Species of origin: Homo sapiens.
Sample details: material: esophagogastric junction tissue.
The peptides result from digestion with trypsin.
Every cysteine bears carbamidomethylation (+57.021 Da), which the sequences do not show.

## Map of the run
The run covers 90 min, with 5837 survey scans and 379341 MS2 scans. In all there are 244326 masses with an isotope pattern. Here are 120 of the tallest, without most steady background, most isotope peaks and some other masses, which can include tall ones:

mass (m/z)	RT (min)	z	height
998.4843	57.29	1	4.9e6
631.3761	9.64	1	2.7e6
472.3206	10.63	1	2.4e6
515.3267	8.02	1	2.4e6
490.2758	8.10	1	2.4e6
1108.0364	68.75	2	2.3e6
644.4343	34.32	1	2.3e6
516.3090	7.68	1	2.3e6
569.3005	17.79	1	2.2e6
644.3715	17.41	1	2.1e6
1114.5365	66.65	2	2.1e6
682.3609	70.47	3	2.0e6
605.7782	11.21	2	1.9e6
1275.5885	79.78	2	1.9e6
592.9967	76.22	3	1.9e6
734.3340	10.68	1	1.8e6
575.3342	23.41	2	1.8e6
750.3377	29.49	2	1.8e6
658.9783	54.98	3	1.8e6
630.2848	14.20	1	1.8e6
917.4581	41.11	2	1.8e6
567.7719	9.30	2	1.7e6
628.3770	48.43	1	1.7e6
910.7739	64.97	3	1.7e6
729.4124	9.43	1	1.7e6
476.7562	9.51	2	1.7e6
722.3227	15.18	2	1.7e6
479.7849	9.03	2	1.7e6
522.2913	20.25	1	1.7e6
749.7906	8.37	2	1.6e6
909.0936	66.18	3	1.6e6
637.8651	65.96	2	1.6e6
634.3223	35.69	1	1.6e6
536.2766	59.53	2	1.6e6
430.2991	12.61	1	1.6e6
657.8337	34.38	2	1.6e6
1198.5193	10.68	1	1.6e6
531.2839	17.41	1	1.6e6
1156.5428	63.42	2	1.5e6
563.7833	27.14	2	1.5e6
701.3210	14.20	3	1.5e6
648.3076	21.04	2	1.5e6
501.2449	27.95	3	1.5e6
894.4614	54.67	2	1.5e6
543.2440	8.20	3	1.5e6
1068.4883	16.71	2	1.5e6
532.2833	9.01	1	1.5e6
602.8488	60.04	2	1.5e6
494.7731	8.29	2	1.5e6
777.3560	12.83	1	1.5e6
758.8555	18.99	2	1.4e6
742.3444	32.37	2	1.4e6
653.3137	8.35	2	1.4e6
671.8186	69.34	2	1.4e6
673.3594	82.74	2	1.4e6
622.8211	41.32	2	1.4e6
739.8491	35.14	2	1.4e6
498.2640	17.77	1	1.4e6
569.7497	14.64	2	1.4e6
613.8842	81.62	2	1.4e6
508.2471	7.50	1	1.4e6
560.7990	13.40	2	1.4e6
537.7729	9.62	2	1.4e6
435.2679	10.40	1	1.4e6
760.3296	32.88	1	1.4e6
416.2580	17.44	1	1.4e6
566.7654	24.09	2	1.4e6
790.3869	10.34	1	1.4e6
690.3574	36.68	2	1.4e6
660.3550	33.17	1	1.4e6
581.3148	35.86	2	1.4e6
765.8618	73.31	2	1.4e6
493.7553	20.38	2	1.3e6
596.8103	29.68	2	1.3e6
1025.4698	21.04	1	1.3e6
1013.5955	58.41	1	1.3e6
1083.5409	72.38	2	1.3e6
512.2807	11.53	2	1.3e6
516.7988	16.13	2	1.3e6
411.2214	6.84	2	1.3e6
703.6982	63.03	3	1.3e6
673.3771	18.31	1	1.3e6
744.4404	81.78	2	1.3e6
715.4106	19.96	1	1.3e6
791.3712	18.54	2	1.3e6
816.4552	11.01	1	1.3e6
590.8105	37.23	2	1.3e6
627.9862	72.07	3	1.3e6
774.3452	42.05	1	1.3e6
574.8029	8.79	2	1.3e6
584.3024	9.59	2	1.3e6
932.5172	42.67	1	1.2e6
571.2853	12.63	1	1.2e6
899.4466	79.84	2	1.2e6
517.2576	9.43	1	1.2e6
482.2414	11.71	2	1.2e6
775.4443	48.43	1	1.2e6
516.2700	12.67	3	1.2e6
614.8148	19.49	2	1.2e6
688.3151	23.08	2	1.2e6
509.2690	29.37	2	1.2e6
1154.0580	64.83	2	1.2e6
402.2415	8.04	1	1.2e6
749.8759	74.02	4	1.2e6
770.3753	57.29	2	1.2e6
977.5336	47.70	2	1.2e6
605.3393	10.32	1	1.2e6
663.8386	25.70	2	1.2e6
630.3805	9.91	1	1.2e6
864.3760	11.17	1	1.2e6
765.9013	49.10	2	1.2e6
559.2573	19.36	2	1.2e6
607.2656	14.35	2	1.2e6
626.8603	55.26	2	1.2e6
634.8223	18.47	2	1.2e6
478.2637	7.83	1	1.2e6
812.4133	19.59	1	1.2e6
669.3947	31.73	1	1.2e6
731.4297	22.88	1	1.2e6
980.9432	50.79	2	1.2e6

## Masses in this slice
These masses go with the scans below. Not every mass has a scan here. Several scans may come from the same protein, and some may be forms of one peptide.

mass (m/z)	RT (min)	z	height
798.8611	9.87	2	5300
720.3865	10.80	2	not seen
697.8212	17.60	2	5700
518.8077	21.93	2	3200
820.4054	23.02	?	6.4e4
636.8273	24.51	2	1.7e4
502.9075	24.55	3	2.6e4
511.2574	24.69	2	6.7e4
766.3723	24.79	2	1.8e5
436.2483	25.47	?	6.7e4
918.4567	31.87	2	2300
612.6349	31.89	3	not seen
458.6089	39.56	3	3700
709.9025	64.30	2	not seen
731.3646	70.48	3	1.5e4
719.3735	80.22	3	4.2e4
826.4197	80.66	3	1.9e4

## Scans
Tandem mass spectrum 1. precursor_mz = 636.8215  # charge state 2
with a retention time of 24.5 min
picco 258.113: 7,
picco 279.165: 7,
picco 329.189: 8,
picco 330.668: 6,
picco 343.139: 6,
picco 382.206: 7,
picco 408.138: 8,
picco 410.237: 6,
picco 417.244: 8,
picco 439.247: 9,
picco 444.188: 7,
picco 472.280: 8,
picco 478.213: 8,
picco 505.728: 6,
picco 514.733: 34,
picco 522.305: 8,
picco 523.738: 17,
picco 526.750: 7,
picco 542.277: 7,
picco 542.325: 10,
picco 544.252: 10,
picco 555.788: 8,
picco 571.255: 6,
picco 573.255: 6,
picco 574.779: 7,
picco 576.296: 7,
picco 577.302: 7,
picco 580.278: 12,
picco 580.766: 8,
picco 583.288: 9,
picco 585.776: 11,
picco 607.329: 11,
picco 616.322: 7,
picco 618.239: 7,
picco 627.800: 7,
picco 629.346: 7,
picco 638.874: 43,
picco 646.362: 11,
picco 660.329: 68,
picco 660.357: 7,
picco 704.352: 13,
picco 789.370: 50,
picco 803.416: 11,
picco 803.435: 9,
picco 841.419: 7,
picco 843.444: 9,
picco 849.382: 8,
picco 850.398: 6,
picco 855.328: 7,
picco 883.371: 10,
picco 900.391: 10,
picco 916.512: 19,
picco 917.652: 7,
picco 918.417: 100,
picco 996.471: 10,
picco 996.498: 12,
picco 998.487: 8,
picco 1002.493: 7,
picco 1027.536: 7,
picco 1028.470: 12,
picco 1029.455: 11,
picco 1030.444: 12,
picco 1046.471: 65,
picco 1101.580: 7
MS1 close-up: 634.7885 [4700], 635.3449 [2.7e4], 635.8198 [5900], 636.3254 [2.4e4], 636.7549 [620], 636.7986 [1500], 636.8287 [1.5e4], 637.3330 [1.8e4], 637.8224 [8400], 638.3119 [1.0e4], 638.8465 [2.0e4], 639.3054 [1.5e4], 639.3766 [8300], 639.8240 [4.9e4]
Likeliest peptide: LLQEENEELR - 99%
Protein: Tight junction-associated protein 1 (TJAP1, Q5JTD0)
Matched peaks:
ion	m/z
y5++	330.668
y3+	417.244
y8-H2O++	514.733
y8++	523.738
y9++	580.278
y5+	660.329
y6+	789.370
y7+	918.417
y8+	1046.471

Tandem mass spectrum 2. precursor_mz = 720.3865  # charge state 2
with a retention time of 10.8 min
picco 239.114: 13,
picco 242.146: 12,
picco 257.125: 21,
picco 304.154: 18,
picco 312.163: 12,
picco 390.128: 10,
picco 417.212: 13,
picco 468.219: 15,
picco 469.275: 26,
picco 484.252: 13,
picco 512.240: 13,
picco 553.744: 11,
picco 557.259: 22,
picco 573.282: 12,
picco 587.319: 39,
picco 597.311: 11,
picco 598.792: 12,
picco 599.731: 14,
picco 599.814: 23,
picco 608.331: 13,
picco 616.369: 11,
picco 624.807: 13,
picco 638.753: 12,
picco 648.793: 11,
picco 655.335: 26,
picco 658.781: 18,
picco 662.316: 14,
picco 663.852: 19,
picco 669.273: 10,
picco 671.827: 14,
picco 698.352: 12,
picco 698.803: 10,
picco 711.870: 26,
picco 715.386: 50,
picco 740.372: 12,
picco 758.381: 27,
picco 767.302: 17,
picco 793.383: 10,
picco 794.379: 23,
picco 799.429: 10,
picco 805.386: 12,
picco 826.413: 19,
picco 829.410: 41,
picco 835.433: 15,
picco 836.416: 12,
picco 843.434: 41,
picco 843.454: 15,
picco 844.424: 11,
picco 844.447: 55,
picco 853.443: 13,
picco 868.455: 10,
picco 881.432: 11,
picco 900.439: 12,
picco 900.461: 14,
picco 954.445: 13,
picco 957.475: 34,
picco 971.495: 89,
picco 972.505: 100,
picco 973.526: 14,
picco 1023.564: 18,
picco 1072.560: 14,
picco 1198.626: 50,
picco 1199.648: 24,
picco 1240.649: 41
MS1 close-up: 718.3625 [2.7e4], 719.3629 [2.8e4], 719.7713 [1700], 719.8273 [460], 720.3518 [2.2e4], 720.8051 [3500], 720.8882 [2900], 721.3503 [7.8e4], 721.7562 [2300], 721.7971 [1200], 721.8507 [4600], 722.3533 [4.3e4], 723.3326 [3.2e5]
Likeliest peptide: IQQVQQQAVQNR - 99%
Protein: SWI/SNF-related matrix-associated actin-dependent regulator of chromatin subfamily D member 1 (SMARCD1, Q96GM5)
Matched peaks:
ion	m/z
b2+	242.146
y3+	417.212
b4+	469.275
internal QQVQ	484.252
y5+	587.319
y10++	599.814
y11-NH3++	655.335
y11++	663.852
y6-NH3+	698.352
precursor-NH3++	711.870
y6+	715.386
y7-NH3+	826.413
b7-H2O+	835.433
b7-NH3+	836.416
y7+	843.434
b7+	853.443
y8+	971.495
y8+ isotope	972.505
b9+	1023.564
y10+	1198.626

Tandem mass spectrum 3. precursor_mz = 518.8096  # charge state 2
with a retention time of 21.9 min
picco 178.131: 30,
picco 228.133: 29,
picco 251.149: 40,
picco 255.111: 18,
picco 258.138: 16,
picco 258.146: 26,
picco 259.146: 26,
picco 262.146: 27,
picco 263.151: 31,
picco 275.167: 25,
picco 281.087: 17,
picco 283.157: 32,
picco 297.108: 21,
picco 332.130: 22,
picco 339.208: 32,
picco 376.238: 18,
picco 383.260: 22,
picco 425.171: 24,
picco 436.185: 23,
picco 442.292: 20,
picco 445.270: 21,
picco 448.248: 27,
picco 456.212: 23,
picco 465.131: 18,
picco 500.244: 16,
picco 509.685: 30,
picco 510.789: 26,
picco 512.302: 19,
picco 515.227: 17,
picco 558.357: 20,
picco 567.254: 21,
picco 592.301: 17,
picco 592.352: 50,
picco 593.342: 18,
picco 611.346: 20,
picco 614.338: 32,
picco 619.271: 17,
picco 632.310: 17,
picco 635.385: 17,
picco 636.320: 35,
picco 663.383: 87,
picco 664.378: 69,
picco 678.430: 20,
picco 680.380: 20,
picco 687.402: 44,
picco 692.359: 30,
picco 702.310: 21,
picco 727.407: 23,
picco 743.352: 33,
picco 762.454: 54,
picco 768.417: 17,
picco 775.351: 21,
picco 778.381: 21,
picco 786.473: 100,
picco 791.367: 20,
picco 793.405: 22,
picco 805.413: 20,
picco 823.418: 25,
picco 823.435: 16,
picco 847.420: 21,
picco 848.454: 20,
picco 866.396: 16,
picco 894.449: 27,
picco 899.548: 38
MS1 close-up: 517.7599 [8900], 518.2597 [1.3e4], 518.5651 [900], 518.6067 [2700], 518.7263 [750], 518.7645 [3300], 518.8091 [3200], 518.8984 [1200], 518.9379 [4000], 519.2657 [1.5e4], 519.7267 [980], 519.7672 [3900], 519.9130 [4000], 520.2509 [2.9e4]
Likeliest peptide: HIVELAVQK - 99%
Protein: Ran-binding protein 6 (RANBP6, O60518)
Matched peaks:
ion	m/z
b2+	251.149
y2-NH3+	258.146
y2+	275.167
y4+	445.270
y5+	558.357
b5+	592.352
a6+	635.385
b6+	663.383
y6+	687.402
b7+	762.454
y7+	786.473
y8+	899.548

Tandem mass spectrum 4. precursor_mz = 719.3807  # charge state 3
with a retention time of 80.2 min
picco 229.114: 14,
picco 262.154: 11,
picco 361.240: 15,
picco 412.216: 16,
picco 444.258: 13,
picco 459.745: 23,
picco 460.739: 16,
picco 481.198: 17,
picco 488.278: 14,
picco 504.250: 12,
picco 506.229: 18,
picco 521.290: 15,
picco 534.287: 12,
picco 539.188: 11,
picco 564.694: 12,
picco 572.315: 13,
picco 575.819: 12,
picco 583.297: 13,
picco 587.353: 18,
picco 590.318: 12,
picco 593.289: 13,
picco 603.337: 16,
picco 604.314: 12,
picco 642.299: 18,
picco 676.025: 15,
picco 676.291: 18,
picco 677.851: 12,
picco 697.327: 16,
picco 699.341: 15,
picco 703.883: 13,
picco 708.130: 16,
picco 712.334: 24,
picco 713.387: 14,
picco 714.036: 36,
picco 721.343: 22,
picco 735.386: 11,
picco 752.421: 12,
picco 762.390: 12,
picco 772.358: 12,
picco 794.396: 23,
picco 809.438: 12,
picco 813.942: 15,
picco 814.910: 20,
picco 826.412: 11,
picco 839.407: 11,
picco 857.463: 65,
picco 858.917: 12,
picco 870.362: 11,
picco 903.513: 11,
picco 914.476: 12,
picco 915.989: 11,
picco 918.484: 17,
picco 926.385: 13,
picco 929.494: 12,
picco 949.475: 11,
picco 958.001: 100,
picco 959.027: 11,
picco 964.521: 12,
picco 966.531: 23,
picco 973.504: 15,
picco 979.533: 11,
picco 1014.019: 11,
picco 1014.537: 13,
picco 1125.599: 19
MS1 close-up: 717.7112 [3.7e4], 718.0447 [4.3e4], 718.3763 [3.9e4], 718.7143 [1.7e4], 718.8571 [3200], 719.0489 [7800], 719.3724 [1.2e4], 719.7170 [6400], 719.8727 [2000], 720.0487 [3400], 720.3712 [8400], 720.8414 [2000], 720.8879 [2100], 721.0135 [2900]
Likeliest peptide: LQSNPLQHLFEVYVQVNK - 90%
Protein: Probable arginine--tRNA ligase, mitochondrial (RARS2, Q5T160)
Matched peaks:
ion	m/z
b8++	459.745
y4+	488.278
y5+	587.353
b12++	703.883
precursor-H2O+++	713.387
b14-NH3++	826.412
y14++	857.463
y15++	914.476
b8+	918.484
y16++	958.001
b9-NH3+	1014.537
y9+	1125.599

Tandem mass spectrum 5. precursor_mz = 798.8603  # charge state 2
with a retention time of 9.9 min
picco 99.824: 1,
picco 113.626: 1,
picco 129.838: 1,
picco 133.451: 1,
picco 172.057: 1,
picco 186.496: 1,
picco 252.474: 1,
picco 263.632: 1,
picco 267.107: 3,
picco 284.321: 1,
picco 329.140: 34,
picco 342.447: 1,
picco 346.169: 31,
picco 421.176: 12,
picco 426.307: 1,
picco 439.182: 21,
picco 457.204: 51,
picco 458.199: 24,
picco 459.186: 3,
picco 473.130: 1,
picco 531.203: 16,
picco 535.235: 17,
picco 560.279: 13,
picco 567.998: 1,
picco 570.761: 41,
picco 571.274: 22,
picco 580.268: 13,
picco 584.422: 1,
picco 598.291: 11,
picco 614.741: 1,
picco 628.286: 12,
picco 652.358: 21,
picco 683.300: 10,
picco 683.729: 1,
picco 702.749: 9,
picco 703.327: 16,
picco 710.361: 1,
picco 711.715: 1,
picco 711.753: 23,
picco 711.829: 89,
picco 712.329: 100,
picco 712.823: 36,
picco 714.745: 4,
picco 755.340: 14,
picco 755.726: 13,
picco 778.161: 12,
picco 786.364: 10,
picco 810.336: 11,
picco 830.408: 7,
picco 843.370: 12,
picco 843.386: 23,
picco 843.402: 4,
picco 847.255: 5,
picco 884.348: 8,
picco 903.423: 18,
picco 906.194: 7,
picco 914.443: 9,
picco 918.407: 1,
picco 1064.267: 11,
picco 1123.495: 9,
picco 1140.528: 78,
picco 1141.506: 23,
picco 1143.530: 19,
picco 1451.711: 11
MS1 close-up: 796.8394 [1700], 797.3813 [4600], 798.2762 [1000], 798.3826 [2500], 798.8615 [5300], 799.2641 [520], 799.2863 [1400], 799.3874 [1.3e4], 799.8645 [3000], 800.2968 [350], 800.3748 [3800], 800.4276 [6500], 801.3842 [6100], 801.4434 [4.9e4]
Likeliest peptide: SSPGQPEAGPEGAQER - 99%
Protein: Alpha-taxilin (TXLNA, P40222)
Matched peaks:
ion	m/z
b4+	329.140
b5+	457.204
y5+	560.279
y11++	570.761
internal PGQPEA	580.268
b7+	683.300
y14-NH3++	703.327
y14++	711.829
y14++ isotope	712.329
y15++	755.340
y7+	786.364
y8+	843.402
y9+	914.443
y11-NH3+	1123.495
y11+	1140.528

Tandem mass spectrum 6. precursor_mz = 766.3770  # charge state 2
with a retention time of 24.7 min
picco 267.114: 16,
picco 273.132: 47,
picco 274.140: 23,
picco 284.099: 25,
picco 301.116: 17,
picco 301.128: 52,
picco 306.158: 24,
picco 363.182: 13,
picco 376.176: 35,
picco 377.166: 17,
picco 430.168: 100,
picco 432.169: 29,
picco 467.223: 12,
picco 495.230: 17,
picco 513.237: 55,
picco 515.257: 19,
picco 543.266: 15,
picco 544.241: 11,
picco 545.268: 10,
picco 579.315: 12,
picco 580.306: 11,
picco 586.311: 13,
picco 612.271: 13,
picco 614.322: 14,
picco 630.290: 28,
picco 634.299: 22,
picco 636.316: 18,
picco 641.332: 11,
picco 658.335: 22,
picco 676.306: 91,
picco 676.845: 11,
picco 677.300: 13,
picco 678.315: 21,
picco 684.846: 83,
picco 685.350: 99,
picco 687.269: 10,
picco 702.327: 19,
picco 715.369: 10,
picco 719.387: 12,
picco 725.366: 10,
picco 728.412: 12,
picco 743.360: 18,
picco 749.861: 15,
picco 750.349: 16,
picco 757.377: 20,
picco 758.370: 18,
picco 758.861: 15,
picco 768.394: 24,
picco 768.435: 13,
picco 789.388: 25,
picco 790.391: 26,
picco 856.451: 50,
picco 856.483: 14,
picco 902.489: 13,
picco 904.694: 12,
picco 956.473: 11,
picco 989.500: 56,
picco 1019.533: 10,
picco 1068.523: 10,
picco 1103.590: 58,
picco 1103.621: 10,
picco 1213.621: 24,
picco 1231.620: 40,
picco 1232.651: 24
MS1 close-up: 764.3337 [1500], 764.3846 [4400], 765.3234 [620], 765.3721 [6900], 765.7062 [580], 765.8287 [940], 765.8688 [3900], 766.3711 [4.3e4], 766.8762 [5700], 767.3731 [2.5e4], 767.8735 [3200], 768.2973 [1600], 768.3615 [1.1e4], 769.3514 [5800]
Likeliest peptide: YHEISIIYHNDK - 99%
Protein: Laminin subunit alpha-4 (LAMA4, Q16363)
Matched peaks:
ion	m/z
a2+	273.132
b2+	301.128
b6-H2O++	363.182
y3+	376.176
b3+	430.168
internal HEIS	467.223
y4-H2O+	495.230
y4+	513.237
a4+	515.257
b4+	543.266
b5-H2O+	612.271
b5+	630.290
y5+	676.306
y11++	684.846
y11++ isotope	685.350
a6+	715.369
b6-H2O+	725.366
b6+	743.360
precursor-H2O++	757.377
y6+	789.388
b7+	856.451
y7+	902.489
y8+	989.500
b8+	1019.533
y10-H2O+	1213.621
y10+	1231.620

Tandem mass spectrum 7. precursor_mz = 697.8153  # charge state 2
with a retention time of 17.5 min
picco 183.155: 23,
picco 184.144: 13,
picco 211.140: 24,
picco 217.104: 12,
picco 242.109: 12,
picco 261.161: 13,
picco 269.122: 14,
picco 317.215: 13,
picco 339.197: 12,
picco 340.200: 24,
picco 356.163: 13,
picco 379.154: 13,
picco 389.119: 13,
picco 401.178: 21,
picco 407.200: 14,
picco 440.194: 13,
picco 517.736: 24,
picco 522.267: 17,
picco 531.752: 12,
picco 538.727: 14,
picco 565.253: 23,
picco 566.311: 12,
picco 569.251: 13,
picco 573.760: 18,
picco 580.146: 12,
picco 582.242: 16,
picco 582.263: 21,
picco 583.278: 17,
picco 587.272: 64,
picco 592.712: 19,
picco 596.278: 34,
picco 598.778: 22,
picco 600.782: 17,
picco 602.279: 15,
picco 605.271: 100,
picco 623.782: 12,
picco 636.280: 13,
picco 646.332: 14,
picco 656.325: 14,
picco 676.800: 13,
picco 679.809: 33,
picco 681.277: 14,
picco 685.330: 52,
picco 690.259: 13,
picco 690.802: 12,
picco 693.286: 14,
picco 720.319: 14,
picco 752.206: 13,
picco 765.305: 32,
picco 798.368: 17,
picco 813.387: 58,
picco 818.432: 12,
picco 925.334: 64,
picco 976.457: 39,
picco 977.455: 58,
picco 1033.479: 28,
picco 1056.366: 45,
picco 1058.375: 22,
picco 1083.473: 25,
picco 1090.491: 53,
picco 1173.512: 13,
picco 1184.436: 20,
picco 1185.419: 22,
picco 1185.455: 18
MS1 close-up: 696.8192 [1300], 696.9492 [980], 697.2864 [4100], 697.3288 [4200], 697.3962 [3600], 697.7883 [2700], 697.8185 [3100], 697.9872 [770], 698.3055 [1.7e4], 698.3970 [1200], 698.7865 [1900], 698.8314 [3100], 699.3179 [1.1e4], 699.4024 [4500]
Likeliest peptide: AIEHAYQYGGTAN - 99%
Protein: Laminin subunit alpha-4 (LAMA4, Q16363)
Matched peaks:
ion	m/z
y5-H2O+	401.178
b7++	407.200
b5+	522.267
y6+	582.242
b11-H2O++	587.272
b11++	596.278
b6+	685.330
y7-NH3+	693.286
b7+	813.387
b8+	976.457
b9+	1033.479
b10+	1090.491
b11-H2O+	1173.512

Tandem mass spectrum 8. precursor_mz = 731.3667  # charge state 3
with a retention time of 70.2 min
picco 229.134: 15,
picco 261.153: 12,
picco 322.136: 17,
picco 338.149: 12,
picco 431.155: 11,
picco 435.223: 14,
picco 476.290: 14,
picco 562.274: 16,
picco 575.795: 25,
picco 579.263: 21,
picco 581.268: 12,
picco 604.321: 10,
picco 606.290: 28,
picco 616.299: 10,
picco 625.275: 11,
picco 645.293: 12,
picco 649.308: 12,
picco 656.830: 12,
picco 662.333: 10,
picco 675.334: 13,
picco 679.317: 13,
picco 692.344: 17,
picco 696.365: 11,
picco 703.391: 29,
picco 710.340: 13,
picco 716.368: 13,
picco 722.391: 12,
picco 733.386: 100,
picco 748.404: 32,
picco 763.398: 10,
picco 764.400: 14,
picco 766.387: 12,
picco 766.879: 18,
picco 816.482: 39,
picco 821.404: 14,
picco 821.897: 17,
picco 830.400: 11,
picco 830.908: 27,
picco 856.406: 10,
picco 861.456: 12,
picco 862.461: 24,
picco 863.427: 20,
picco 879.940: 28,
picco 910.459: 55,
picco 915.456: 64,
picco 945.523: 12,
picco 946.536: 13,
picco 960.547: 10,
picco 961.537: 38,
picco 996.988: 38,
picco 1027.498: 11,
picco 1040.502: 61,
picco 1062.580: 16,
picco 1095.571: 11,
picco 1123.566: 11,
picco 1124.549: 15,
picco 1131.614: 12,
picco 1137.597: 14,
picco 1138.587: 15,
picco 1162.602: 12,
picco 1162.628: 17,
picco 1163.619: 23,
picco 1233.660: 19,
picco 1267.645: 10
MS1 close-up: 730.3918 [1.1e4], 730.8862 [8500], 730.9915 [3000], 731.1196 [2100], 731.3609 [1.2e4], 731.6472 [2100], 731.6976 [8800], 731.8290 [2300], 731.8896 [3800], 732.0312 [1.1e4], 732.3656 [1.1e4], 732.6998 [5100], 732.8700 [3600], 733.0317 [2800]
Likeliest peptide: AEMDRKTLDWEIVELTNK via the M+1 peak - 85%
Protein: Tight junction-associated protein 1 (TJAP1, Q5JTD0)
Matched peaks:
ion	m/z
y2+	261.153
y5+	604.321
b11-H2O++	679.317
y6+	703.391
y7+	816.482
b15++	915.456
y8+	945.523
y9+	1131.614

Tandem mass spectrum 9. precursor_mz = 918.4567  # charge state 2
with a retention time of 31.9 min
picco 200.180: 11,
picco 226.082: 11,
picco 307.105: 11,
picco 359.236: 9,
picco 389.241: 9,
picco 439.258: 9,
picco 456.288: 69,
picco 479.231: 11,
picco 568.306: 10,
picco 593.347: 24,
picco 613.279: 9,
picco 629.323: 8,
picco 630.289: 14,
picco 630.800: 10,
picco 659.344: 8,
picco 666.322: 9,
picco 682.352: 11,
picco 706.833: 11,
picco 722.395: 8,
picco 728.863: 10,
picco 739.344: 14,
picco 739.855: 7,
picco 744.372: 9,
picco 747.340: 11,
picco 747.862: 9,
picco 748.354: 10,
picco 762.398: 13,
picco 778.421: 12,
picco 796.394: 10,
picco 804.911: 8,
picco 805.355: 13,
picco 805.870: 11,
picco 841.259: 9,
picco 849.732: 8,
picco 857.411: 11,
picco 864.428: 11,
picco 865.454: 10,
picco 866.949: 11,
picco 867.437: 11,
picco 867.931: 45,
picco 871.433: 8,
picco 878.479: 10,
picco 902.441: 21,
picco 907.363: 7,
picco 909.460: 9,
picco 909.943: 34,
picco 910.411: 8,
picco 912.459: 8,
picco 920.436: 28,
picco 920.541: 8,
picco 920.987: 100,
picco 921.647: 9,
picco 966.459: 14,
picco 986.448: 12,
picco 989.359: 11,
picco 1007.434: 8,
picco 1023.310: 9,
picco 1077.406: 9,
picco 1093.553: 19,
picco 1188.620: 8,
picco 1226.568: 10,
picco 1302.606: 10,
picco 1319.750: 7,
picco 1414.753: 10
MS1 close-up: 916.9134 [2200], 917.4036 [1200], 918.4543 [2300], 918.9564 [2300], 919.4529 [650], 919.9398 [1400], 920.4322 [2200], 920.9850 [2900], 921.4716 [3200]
Likeliest peptide: LLDQCIQDQEHPAIR - 99%
Protein: Ran-binding protein 6 (RANBP6, O60518)
Matched peaks:
ion	m/z
y3+	359.236
y4-NH3+	439.258
y4+	456.288
y5+	593.347
b5+	630.289
y6+	722.395
b12++	739.344
y12++	747.862
b7+	871.433
precursor-H2O++	909.460
precursor-NH3++	909.943
b8+	986.448
y9+	1093.553
y10-H2O+	1188.620

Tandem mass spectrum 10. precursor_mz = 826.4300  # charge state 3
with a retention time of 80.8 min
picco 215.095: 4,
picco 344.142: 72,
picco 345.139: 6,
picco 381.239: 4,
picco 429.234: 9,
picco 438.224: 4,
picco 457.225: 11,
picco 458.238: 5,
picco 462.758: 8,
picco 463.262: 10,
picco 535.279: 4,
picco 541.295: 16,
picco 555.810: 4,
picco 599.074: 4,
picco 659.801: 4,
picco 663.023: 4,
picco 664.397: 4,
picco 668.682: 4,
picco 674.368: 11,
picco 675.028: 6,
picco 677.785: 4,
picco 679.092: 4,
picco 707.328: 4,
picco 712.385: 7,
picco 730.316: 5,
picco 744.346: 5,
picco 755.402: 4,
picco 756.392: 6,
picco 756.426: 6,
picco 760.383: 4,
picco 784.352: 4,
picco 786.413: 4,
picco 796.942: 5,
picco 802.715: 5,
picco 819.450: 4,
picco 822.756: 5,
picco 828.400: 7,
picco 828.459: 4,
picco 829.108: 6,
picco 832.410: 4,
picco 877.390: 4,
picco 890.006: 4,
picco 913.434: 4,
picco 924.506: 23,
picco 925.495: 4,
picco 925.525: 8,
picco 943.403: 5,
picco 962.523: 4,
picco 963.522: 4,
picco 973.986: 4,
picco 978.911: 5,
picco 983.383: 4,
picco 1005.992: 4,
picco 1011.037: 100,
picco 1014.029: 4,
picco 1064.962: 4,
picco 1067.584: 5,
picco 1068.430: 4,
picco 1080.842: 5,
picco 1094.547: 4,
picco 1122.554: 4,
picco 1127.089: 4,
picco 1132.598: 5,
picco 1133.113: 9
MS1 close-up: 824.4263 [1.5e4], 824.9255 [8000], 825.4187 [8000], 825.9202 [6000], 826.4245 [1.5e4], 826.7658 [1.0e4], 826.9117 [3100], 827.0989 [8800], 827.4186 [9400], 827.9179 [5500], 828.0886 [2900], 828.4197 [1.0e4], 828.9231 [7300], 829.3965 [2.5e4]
Likeliest peptide: DVEIPLDSKPVSSWPAYFSIVK - 90%
Protein: Laminin subunit alpha-4 (LAMA4, Q16363)
Matched peaks:
ion	m/z
b3+	344.142
a4+	429.234
b4+	457.225
y8++	462.758
y8++ isotope	463.262
internal PLDSK	541.295
y9++	555.810
y6+	756.426
y8+	924.506
y17++	962.523
y18++	1011.037
y19++	1067.584

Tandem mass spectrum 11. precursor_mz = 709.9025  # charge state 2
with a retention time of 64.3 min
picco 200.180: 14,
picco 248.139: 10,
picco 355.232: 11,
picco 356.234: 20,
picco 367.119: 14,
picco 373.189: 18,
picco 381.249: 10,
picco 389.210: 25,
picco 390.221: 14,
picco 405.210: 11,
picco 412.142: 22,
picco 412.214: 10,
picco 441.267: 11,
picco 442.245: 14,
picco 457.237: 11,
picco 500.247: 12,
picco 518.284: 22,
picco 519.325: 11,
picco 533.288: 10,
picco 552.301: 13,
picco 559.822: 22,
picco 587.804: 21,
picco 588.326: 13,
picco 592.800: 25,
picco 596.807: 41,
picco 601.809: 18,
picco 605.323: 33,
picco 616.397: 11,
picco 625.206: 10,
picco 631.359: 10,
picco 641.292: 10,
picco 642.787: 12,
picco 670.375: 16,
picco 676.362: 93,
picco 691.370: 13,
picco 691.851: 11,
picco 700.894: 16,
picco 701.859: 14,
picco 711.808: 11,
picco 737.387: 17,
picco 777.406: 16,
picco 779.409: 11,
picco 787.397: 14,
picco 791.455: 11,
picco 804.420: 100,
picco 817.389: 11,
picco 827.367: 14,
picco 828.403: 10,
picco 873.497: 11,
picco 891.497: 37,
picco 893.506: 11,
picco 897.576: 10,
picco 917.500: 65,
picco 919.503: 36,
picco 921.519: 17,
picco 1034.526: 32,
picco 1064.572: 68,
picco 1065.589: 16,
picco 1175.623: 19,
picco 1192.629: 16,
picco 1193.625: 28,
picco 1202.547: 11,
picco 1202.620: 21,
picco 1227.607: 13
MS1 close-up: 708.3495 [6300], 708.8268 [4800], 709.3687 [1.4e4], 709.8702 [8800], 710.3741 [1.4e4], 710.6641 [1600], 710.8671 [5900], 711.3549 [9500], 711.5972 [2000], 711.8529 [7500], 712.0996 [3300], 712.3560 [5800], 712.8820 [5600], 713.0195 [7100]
Likeliest peptide: LIQFLQASITER - 99%
Protein: PI-PLC X domain-containing protein 3 (PLCXD3, Q63HM9)
Matched peaks:
ion	m/z
b3+	355.232
y3+	405.210
y5+	605.323
y6+	676.362
precursor-H2O++	700.894
y7-NH3+	787.397
y7+	804.420
y8+	917.500
y9+	1064.572
y10+	1192.629

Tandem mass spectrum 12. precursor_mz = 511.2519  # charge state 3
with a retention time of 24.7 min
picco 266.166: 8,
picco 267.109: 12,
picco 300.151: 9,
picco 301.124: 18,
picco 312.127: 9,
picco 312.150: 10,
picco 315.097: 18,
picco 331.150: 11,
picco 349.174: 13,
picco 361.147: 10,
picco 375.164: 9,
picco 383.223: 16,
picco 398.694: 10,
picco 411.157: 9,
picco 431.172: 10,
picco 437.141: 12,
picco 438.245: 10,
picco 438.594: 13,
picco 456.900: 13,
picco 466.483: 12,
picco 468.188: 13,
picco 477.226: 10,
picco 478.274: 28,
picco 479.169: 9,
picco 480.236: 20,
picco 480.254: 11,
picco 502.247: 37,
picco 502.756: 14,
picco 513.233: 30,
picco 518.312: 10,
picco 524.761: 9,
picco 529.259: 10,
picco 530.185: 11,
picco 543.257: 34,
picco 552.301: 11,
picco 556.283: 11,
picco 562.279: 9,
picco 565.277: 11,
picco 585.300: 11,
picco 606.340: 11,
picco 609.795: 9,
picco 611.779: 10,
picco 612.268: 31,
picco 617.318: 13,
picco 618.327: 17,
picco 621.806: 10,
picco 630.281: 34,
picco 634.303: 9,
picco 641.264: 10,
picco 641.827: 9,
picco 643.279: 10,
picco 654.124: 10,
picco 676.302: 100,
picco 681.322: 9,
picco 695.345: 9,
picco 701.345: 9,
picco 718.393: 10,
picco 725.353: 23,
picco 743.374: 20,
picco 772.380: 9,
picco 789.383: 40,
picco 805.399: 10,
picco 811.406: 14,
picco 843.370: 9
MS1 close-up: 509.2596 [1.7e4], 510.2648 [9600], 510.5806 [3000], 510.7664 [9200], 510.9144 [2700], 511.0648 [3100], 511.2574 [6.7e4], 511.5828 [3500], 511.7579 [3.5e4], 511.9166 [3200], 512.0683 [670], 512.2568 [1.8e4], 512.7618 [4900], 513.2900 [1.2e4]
Same neutral mass as scan 6, in a different charge state and at about the same time. Recurring here: scan 6's b2+, b4+, b5+, b6+, y4+, y5+ and y6+.
Likeliest peptide: YHEISIIYHNDK - 99%
Protein: Laminin subunit alpha-4 (LAMA4, Q16363)
Matched peaks:
ion	m/z
b2+	301.124
y11+++	456.900
y4+	513.233
b4+	543.257
b5-H2O+	612.268
b5+	630.281
y5+	676.302
b6-H2O+	725.353
b6+	743.374
y6+	789.383

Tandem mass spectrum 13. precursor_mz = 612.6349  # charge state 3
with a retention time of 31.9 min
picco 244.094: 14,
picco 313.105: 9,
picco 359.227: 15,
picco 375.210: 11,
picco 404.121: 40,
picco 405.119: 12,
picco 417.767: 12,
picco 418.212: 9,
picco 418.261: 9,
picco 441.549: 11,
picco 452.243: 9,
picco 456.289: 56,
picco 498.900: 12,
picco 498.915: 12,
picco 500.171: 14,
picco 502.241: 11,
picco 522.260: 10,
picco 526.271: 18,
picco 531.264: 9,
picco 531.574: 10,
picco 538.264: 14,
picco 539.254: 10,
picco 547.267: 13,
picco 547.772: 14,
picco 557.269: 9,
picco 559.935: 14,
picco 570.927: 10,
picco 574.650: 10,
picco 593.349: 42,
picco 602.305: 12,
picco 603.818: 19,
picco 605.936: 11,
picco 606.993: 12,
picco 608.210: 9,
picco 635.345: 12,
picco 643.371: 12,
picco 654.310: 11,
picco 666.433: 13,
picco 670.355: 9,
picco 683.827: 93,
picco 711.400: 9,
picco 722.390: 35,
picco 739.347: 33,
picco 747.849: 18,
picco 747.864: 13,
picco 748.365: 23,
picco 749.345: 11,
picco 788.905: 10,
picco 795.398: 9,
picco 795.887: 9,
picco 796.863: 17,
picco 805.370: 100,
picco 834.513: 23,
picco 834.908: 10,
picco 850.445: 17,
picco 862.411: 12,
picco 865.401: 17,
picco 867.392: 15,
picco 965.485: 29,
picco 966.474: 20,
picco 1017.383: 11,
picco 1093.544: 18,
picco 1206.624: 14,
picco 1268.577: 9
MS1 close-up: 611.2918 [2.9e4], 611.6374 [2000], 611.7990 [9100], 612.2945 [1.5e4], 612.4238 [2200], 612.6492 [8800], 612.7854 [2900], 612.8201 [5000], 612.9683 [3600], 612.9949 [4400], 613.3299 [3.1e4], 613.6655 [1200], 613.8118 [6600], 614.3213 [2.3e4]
Same neutral mass as scan 9, in a different charge state and at about the same time. Shared peaks include scan 9's b12++, y4+, y5+, y6+, y9+ and y12++.
Likeliest peptide: LLDQCIQDQEHPAIR - 99%
Protein: Ran-binding protein 6 (RANBP6, O60518)
Matched peaks:
ion	m/z
internal DQ	244.094
internal DQC	404.121
b4-H2O+	452.243
y4+	456.289
y9-H2O++	538.264
y9++	547.267
y9++ isotope	547.772
y5+	593.349
y10++	603.818
y11++	683.827
y6+	722.390
b12++	739.347
y12++	747.864
y12++ isotope	748.365
y13-NH3++	796.863
y13++	805.370
y7+	850.445
y8+	965.485
y9+	1093.544
y10+	1206.624

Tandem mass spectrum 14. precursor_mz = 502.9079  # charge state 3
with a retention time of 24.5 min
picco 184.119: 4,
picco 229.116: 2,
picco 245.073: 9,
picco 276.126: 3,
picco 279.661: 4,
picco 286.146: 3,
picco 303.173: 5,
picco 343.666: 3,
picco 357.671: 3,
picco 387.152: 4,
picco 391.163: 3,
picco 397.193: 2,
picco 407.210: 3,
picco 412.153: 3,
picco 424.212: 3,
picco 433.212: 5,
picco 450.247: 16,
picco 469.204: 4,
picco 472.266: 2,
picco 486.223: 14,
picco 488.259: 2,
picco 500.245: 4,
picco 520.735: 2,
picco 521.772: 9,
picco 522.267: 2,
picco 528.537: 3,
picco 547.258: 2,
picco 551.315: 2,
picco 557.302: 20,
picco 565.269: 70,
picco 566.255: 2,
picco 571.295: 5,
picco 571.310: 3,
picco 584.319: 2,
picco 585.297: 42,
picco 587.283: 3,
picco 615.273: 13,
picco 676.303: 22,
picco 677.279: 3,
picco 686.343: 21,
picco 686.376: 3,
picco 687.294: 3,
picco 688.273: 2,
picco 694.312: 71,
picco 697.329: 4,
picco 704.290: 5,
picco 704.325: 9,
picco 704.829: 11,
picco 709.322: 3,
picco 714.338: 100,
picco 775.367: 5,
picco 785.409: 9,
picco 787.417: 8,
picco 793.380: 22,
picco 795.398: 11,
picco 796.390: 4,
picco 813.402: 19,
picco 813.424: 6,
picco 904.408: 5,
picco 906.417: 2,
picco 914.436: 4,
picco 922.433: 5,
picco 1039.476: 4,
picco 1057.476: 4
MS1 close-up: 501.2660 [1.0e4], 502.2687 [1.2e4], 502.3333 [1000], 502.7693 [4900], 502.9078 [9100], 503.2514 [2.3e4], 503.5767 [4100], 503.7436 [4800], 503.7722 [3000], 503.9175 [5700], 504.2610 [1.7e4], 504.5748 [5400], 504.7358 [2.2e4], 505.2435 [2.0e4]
Likeliest peptide: VDRDVEVEDFQR - 99%
Protein: Laminin subunit alpha-4 (LAMA4, Q16363)
Matched peaks:
ion	m/z
internal VE	229.116
internal ED	245.073
y2-NH3+	286.146
y2+	303.173
b6++	357.671
y6++	397.193
b7++	407.210
y3-NH3+	433.212
y3+	450.247
b4-NH3+	469.204
b4+	486.223
internal RDVE	500.245
y4-H2O+	547.258
a5+	557.302
y4+	565.269
b5+	585.297
y5-H2O+	676.303
y5-NH3+	677.279
a6+	686.343
y5+	694.312
y11++	704.325
y11++ isotope	704.829
b6+	714.338
y6-H2O+	775.367
a7+	785.409
y6+	793.380
b7-H2O+	795.398
b7+	813.402
y7-H2O+	904.408
b9-H2O+	1039.476
b9+	1057.476

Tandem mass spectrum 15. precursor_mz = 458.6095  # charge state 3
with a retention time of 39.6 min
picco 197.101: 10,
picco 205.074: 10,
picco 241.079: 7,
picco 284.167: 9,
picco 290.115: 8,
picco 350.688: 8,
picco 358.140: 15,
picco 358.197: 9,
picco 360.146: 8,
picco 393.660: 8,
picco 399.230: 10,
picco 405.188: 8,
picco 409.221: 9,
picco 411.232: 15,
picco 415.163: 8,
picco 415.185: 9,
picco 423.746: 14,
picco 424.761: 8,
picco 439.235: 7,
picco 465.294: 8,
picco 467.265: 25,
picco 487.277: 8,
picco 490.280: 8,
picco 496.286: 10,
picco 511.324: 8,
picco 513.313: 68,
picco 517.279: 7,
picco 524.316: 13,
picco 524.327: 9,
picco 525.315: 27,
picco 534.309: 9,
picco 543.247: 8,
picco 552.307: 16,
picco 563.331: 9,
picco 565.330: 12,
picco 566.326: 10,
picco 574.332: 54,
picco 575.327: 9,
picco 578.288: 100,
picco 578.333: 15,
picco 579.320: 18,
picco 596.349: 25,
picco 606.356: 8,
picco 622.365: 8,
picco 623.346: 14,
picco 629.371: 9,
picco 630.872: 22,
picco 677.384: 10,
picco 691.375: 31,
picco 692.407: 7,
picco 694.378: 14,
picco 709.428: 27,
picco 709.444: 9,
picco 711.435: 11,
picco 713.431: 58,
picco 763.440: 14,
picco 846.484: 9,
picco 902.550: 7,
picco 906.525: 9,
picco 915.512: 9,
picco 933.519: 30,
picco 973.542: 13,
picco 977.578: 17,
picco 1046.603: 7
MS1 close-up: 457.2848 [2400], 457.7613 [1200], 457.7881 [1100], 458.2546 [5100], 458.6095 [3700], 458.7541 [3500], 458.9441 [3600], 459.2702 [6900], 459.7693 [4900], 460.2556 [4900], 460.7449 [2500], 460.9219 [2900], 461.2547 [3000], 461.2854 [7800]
Likeliest peptide: LLTLSHLAAVAHK - 99%
Protein: Probable arginine--tRNA ligase, mitochondrial (RARS2, Q5T160)
Matched peaks:
ion	m/z
y2+	284.167
y8++	423.746
y9++	467.265
y5+	525.315
y11-H2O++	565.330
y11++	574.332
y6-NH3+	579.320
y6+	596.349
y12-NH3++	622.365
y12++	630.872
y7-NH3+	692.407
y7+	709.428
y8+	846.484
b9-H2O+	902.550
y9-H2O+	915.512
y9+	933.519
y10+	1046.603

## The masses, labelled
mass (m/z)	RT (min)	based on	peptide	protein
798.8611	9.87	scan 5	SSPGQPEAGPEGAQER	TXLNA
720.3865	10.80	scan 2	IQQVQQQAVQNR	SMARCD1
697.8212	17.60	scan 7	AIEHAYQYGGTAN	LAMA4
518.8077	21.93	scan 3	HIVELAVQK	RANBP6
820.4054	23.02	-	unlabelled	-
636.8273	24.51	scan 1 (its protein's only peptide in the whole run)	LLQEENEELR	TJAP1 (rests on one peptide)
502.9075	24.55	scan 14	VDRDVEVEDFQR	LAMA4
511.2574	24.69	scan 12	YHEISIIYHNDK	LAMA4
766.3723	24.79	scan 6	YHEISIIYHNDK	LAMA4
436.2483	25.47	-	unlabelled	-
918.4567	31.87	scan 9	LLDQCIQDQEHPAIR	RANBP6
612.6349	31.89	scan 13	LLDQCIQDQEHPAIR	RANBP6
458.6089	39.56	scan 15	LLTLSHLAAVAHK	RARS2
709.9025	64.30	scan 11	LIQFLQASITER	PLCXD3
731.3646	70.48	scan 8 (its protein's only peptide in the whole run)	AEMDRKTLDWEIVELTNK via the M+1 peak	TJAP1 (rests on one peptide)
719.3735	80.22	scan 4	LQSNPLQHLFEVYVQVNK	RARS2
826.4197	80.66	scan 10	DVEIPLDSKPVSSWPAYFSIVK	LAMA4

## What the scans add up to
- Scans 1 and 8: 2 peptides of Tight junction-associated protein 1 (TJAP1, Q5JTD0). These scans cover residues 44-53 and 133-150 of its 557 residues.
- Scans 3, 9 and 13: 2 peptides of Ran-binding protein 6 (RANBP6, O60518). These scans cover residues 184-198 and 548-556 of its 1105 residues.
- Scans 4 and 15: 2 peptides of Probable arginine--tRNA ligase, mitochondrial (RARS2, Q5T160). These scans cover residues 194-211 and 525-537 of its 578 residues.
- Scans 6, 7, 10, 12 and 14: 4 peptides of Laminin subunit alpha-4 (LAMA4, Q16363). These scans cover residues 914-935, 1136-1147, 1379-1390 and 1465-1477 of its 1823 residues.